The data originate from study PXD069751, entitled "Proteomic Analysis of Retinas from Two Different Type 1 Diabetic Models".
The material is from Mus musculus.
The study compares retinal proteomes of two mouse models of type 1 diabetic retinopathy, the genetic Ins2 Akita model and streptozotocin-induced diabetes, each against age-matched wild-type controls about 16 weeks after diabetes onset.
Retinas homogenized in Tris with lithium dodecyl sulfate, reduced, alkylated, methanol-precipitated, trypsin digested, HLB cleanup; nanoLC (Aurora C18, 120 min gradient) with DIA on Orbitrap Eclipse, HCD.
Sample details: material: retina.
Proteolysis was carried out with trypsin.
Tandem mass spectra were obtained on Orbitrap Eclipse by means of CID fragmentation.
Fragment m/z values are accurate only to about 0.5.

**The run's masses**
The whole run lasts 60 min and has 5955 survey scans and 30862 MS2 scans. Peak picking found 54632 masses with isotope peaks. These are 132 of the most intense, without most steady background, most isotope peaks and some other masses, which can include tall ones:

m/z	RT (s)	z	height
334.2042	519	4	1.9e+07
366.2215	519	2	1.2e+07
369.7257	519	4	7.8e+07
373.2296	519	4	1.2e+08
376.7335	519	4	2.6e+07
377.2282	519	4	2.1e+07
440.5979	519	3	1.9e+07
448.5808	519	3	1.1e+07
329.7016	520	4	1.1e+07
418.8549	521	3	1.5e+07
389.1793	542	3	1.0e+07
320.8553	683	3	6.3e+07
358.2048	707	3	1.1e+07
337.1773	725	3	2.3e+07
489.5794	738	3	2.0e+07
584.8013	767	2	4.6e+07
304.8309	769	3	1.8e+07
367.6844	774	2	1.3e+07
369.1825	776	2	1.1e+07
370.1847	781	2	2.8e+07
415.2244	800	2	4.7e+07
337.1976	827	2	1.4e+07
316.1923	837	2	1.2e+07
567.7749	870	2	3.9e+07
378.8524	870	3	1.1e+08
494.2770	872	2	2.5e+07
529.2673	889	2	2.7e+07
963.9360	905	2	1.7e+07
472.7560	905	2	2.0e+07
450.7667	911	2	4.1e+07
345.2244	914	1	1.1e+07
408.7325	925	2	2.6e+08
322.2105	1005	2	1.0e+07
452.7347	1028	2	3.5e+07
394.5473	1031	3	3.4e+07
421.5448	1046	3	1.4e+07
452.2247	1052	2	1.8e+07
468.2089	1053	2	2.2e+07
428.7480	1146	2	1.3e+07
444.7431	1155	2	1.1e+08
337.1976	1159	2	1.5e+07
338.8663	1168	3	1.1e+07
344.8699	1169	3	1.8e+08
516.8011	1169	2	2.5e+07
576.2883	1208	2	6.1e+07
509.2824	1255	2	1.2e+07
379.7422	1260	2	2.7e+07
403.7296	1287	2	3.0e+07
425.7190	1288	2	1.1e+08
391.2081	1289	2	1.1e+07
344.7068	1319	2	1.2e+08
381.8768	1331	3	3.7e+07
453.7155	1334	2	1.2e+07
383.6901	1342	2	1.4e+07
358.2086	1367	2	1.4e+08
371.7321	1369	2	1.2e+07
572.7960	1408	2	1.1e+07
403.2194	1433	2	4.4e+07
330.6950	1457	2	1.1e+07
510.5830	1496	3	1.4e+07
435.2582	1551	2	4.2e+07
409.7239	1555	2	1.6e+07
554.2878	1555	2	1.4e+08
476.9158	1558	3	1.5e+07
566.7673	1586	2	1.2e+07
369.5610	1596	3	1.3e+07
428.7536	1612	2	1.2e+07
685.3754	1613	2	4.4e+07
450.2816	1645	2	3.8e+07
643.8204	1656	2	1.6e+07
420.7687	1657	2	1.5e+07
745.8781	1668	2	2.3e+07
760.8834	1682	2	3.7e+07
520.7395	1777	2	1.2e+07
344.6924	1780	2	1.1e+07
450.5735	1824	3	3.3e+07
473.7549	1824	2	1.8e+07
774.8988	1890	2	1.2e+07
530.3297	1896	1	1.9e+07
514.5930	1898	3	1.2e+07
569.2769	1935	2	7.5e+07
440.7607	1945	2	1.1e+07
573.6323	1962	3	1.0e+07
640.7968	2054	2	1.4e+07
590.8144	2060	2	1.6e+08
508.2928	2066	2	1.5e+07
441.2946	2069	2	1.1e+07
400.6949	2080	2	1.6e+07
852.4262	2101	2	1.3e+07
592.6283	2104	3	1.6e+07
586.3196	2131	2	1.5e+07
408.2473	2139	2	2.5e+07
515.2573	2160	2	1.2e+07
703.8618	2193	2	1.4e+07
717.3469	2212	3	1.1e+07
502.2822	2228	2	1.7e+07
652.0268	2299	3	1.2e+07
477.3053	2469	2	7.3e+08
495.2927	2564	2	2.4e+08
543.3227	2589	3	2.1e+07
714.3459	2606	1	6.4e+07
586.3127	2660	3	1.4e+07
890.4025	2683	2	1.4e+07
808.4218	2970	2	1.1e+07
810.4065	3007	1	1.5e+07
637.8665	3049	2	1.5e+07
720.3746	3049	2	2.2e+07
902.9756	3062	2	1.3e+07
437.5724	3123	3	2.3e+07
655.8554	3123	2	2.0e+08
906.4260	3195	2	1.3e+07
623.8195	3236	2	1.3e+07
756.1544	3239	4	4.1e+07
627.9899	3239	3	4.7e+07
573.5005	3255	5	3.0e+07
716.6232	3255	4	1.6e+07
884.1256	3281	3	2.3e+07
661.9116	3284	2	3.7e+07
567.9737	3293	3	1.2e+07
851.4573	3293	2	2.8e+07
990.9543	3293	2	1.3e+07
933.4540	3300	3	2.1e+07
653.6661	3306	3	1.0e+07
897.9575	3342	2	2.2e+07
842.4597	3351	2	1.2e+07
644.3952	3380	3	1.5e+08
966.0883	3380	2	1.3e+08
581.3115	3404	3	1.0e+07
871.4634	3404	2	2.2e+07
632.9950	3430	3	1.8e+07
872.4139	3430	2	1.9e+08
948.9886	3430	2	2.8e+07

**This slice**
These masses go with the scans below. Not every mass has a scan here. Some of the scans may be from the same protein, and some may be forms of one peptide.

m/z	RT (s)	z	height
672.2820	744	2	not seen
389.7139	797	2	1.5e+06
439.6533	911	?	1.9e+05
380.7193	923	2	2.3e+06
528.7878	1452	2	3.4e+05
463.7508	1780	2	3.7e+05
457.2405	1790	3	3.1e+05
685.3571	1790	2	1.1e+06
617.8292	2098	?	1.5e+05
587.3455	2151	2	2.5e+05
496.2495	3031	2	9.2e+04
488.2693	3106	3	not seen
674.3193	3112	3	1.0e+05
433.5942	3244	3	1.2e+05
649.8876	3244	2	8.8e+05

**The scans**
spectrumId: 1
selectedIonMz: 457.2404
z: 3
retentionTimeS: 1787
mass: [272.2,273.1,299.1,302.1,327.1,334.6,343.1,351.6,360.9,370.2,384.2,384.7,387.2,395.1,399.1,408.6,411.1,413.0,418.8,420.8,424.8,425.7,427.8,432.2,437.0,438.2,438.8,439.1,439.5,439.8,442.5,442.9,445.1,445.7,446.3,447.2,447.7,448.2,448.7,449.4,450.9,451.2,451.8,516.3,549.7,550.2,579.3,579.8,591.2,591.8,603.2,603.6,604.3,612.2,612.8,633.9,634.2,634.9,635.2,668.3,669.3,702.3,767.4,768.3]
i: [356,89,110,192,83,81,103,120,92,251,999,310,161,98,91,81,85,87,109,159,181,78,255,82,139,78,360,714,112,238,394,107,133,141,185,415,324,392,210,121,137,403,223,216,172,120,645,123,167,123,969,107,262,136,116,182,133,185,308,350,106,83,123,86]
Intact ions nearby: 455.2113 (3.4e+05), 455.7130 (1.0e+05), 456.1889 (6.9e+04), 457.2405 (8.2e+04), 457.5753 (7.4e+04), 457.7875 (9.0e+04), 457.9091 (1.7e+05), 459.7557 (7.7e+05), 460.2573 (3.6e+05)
First choice: LNAGLQAVSEDPR
Confidence: 0.99
Could also be: n/a
From: Retinol-binding protein 3 (Rbp3, P49194)
Annotated peaks:
y2	272.2
b3 or b6^2+	299.1
y6^2+	351.6
b8^2+	384.2
y3 or y7^2+	387.2
b9^2+	427.8
y4	516.3
b11^2+	549.7
y5	603.2
b7	668.3
b7 13C	669.3
y6	702.3
b8	767.4

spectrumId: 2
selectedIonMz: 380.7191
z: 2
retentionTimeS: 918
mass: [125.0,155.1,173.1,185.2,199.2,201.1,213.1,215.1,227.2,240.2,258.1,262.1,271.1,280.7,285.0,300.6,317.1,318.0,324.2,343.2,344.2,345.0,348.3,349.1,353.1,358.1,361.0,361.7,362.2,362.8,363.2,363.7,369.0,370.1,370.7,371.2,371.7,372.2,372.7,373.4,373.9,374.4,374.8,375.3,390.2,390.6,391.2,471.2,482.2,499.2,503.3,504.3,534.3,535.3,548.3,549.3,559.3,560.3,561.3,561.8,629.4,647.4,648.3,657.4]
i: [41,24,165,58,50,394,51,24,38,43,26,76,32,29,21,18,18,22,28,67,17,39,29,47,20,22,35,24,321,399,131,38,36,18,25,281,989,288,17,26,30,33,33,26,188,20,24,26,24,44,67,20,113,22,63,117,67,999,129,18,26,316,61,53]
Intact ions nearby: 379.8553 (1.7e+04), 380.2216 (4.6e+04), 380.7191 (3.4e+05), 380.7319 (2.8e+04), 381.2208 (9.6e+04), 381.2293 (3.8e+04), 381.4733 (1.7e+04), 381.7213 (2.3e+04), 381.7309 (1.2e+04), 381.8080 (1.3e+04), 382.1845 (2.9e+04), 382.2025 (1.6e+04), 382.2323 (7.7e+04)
First choice: LSGLQSR
Confidence: 0.99
Could also be: n/a
From: Retinol-binding protein 3 (Rbp3, P49194)
Annotated peaks:
a2	173.1
b2	201.1
b3-H2O	240.2
b3	258.1
y2	262.1
b4	371.2
precursor-H2O^2+	371.7
y3	390.2
b5-NH3	482.2
b5	499.2
y4	503.3
y4 13C	504.3
y5	560.3
y5 13C	561.3
y6-H2O	629.4
y6	647.4
y6 13C	648.3

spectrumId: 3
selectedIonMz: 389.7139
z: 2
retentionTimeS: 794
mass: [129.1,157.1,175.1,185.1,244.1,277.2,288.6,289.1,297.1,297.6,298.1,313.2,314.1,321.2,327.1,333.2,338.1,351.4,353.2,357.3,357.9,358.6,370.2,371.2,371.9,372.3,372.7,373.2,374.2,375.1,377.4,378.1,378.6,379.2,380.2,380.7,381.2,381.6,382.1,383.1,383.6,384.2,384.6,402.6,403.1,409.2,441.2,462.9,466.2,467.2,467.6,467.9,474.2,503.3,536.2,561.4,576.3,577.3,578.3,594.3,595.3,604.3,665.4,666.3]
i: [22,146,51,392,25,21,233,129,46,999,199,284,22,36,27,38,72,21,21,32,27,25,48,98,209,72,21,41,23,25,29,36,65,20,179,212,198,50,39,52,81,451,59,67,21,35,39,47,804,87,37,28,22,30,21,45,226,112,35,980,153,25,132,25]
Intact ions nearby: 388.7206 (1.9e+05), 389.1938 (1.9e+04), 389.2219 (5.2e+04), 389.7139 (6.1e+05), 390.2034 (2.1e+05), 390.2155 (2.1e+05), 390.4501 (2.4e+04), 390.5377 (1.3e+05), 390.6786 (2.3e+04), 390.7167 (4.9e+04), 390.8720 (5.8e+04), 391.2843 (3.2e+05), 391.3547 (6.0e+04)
First choice: LAQGAYR
Confidence: 0.99
Could also be: n/a
From: Retinol-binding protein 3 (Rbp3, P49194)
Annotated peaks:
a2 or y1-H2O	157.1
y1	175.1
b2	185.1
y5^2+	297.6
b3	313.2
y2-NH3	321.2
y2	338.1
b4-NH3	353.2
b4	370.2
precursor-H2O^2+	380.7
y3	409.2
b5	441.2
y4	466.2
y4 13C	467.2
a6 or y5-H2O	576.3
y5	594.3
y5 13C	595.3
b6	604.3
y6	665.4
y6 13C	666.3

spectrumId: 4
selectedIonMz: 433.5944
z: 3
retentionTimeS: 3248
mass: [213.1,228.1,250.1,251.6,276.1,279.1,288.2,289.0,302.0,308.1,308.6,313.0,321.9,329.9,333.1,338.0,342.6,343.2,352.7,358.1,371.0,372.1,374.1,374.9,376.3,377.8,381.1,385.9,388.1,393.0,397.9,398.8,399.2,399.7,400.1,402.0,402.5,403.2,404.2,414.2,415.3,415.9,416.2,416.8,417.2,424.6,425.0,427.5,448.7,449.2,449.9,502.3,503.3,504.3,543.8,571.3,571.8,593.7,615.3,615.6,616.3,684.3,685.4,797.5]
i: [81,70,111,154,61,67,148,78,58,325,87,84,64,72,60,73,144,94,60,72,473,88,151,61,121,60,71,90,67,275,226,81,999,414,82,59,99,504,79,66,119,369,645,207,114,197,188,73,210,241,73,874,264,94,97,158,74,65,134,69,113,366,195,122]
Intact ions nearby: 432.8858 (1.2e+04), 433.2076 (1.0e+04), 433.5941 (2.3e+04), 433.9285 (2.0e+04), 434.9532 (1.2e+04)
First choice: LVDTAALIVDLR
Confidence: 0.99
Could also be: n/a
From: Retinol-binding protein 3 (Rbp3, P49194)
Annotated peaks:
b2	213.1
y4^2+	251.6
y2	288.2
y5^2+	308.1
b7^2+	342.6
b8^2+	399.2
y3	403.2
y3 13C	404.2
b9^2+	449.2
y4	502.3
y4 13C	503.3
y10^2+	543.8
b6	571.3
y5	615.3
b7	684.3
b7 13C	685.4
b8	797.5

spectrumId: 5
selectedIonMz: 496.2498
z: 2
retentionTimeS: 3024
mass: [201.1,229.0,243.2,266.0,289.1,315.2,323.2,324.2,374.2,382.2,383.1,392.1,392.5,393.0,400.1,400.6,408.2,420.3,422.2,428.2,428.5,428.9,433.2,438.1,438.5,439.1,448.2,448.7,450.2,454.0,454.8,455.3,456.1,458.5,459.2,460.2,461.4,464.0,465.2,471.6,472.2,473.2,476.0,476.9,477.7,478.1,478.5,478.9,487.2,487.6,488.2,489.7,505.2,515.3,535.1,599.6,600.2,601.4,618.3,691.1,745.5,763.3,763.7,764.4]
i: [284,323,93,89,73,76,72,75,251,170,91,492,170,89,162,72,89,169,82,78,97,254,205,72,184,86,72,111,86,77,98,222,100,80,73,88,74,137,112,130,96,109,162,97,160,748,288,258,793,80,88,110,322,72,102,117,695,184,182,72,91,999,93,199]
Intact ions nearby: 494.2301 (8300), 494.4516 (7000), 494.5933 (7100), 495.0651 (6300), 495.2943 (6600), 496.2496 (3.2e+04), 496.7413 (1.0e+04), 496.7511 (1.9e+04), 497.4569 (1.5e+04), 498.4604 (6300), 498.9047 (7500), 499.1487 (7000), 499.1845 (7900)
First choice: DLYILMSH
Confidence: 0.99
Could also be: n/a
From: Retinol-binding protein 3 (Rbp3, P49194)
Annotated peaks:
a2	201.1
b2	229.0
y2	243.2
b3-H2O or y3	374.2
y6^2+	382.2
b3	392.1
b4	505.2
y5	600.2
y5 13C	601.4
b5	618.3
y6	763.3

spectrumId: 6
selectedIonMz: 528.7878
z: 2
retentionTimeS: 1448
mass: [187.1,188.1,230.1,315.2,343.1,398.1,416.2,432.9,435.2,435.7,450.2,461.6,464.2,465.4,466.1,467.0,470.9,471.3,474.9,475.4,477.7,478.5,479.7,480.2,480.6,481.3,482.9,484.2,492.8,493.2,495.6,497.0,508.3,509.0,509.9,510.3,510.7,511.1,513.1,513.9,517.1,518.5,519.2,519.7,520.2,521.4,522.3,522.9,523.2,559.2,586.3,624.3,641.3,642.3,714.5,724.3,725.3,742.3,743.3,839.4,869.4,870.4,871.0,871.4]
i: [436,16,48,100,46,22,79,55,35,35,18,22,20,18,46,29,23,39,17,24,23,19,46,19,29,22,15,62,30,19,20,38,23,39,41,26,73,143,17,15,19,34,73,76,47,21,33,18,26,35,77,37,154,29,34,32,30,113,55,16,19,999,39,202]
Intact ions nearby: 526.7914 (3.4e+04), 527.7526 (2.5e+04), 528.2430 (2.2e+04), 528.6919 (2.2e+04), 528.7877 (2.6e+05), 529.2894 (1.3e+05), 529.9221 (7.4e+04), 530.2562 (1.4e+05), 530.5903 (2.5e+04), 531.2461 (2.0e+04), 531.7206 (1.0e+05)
First choice: DAQGALIPSGK
Confidence: 0.35
Could also be: n/a
From: Zonadhesin (Zan, O88799), if the peptide is right
Annotated peaks:
b2	187.1
b3	315.2
a7	641.3
y8	742.3
y8 13C	743.3
y9	870.4

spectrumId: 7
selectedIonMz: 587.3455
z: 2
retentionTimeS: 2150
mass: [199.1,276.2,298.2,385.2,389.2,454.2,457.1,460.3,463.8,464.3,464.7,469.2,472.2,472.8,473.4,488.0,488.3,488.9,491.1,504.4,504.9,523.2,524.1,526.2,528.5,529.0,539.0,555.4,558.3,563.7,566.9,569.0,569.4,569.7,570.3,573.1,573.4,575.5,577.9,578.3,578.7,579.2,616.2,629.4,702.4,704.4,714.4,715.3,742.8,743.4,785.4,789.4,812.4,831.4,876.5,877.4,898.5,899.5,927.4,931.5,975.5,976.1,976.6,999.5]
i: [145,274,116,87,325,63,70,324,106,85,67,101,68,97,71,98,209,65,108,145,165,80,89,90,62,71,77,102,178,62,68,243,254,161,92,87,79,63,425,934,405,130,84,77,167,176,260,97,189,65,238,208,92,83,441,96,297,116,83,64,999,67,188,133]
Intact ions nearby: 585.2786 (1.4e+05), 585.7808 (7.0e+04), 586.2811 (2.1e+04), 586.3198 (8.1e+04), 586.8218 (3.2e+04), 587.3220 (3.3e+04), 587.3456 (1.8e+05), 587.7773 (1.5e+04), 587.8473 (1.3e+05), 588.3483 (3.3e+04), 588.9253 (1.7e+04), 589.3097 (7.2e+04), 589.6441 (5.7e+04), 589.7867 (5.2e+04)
First choice: VVVSSELALTR
Confidence: 0.99
Could also be: n/a
From: Retinol-binding protein 3 (Rbp3, P49194)
Annotated peaks:
b2	199.1
y2	276.2
b3	298.2
b4	385.2
y3	389.2
b5-H2O	454.2
y4	460.3
b5	472.2
y9^2+	488.3
y5-H2O	555.4
y5	573.4
precursor-H2O^2+	578.3
y6	702.4
b7	714.4
b7 13C	715.3
b8	785.4
y7	789.4
y8	876.5
y8 13C	877.4
b9	898.5
b9 13C	899.5
y9	975.5
b10	999.5

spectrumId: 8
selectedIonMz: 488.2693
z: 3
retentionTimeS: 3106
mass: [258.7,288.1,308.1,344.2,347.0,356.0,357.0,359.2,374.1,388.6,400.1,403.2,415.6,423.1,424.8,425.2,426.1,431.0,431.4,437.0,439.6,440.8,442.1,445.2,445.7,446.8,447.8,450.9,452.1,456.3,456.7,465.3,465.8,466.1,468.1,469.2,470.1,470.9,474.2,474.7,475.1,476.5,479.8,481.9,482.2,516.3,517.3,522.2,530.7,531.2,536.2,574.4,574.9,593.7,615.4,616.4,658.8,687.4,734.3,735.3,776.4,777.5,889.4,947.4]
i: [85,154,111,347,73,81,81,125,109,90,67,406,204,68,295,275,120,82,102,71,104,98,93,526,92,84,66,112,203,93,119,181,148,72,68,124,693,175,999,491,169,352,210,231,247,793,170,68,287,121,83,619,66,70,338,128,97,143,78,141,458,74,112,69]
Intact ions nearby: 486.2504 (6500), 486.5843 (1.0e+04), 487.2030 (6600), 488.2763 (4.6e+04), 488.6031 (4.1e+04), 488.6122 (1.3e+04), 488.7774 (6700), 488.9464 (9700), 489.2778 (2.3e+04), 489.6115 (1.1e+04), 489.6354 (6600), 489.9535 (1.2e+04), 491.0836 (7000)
First choice: QLMSTSSLVLDLR
Confidence: 0.99
Could also be: n/a
From: a variant or close relative of Retinol-binding protein 3 (Rbp3, P49194)
Annotated peaks:
y4^2+	258.7
y2	288.1
y3	403.2
b8^2+	424.8
b4-H2O	442.1
y8^2+	452.1
b9-H2O^2+	465.3
b9^2+	474.2
y4	516.3
y4 13C	517.3
b10^2+	530.7
y5	615.4
y5 13C	616.4
b7	735.3
b9	947.4

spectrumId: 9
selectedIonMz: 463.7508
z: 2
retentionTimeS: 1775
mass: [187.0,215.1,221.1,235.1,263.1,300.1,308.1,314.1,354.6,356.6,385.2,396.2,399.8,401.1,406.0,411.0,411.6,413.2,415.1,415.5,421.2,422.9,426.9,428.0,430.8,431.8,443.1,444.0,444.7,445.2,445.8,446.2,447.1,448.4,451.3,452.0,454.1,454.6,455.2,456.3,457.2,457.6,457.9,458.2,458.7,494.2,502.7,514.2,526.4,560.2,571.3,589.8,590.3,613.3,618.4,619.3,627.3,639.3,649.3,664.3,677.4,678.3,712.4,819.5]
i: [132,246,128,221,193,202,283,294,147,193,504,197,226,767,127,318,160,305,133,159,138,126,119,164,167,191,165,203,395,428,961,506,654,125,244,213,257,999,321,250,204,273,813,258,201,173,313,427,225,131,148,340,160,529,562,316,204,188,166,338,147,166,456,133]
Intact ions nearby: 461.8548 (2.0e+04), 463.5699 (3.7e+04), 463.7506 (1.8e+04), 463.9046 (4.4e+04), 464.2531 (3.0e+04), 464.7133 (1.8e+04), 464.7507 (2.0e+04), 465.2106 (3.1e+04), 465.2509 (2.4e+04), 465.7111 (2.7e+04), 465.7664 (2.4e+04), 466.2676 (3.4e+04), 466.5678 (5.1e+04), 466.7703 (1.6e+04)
First choice: DVVVLTSGH
Confidence: 0.99
Could also be: n/a
From: Retinol-binding protein 3 (Rbp3, P49194)
Annotated peaks:
a2	187.0
b2	215.1
y3	300.1
b3	314.1
y7^2+	356.6
y4	401.1
b4	413.2
precursor-H2O^2+	454.6
y5	514.2
b5	526.4
y6	613.3
b6	627.3
y7	712.4

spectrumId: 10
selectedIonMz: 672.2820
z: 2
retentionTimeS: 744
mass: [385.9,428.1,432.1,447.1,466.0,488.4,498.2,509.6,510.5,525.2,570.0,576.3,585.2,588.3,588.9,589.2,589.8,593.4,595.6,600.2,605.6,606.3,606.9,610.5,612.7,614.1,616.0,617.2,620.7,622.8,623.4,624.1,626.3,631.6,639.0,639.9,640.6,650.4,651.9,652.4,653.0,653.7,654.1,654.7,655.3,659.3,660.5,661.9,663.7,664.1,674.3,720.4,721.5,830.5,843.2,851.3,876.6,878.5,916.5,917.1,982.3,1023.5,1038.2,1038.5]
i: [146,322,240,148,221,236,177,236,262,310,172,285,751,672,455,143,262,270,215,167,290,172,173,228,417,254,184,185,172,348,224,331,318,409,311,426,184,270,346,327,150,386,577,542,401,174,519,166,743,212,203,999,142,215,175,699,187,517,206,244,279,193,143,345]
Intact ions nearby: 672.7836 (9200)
First choice: SSMC[Carbamidomethyl]SAPSSSGSAK
Confidence: 0.90
Could also be: n/a
From: MTSS I-BAR domain containing 2 (Mtss2, F7D291)
Annotated peaks:
b4	466.0
a5	525.2
b6-H2O or y7-NH3	606.3
y7	623.4
b6	624.1
y8	720.4
y8 13C	721.5
y10	878.5
b10	982.3
y11	1038.5

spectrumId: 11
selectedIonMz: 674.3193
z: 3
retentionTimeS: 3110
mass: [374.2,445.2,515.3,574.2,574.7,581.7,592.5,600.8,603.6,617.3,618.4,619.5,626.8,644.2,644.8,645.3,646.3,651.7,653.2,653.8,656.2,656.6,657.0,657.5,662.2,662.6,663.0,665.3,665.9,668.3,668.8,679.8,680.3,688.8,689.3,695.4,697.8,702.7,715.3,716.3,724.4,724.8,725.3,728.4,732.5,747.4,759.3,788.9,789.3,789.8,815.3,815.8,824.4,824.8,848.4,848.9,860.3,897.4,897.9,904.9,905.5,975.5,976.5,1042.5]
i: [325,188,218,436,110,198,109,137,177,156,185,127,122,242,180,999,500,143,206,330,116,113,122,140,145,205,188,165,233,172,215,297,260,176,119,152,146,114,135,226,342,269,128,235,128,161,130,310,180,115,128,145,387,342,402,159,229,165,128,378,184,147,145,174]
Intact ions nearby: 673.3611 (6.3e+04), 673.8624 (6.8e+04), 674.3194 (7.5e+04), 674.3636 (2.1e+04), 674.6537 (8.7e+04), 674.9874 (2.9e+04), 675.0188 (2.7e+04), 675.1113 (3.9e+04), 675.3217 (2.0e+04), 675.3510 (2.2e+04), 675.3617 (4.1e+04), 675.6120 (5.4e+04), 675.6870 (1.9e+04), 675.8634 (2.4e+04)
First choice: DLYILMSHTSGSAAEAFAH
Confidence: 0.99
Could also be: n/a
From: Retinol-binding protein 3 (Rbp3, P49194)
Annotated peaks:
y3	374.2
y4	445.2
y5	574.2
b5	618.4
y6	645.3
y6 13C	646.3
b12^2+	653.8
b13^2+	688.8
y7	716.3
b14^2+	724.4
y15^2+	759.3
b15^2+	788.9
y16^2+ or b16-H2O^2+	815.3
b16^2+	824.4
y9	860.3
b17^2+	897.9

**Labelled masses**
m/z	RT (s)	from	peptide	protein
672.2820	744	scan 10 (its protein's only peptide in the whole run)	SSMC[Carbamidomethyl]SAPSSSGSAK	Mtss2 (rests on one peptide)
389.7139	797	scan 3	LAQGAYR	Rbp3
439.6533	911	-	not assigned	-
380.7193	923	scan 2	LSGLQSR	Rbp3
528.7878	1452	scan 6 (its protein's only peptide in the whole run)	DAQGALIPSGK (only a guess)	Zan, if the peptide is right (rests on one peptide)
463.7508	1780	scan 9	DVVVLTSGH	Rbp3
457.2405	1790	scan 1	LNAGLQAVSEDPR	Rbp3
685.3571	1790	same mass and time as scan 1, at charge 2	LNAGLQAVSEDPR	Rbp3
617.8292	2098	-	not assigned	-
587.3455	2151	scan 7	VVVSSELALTR	Rbp3
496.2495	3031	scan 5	DLYILMSH	Rbp3
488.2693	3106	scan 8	QLMSTSSLVLDLR	a variant or close relative of Rbp3
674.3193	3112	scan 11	DLYILMSHTSGSAAEAFAH	Rbp3
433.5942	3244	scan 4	LVDTAALIVDLR	Rbp3
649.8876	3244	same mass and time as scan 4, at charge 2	LVDTAALIVDLR	Rbp3

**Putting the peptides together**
- Scans 1, 2, 3, 4, 5, 7, 8, 9 and 11: 9 peptides of Retinol-binding protein 3 (Rbp3, P49194) or of its close relatives.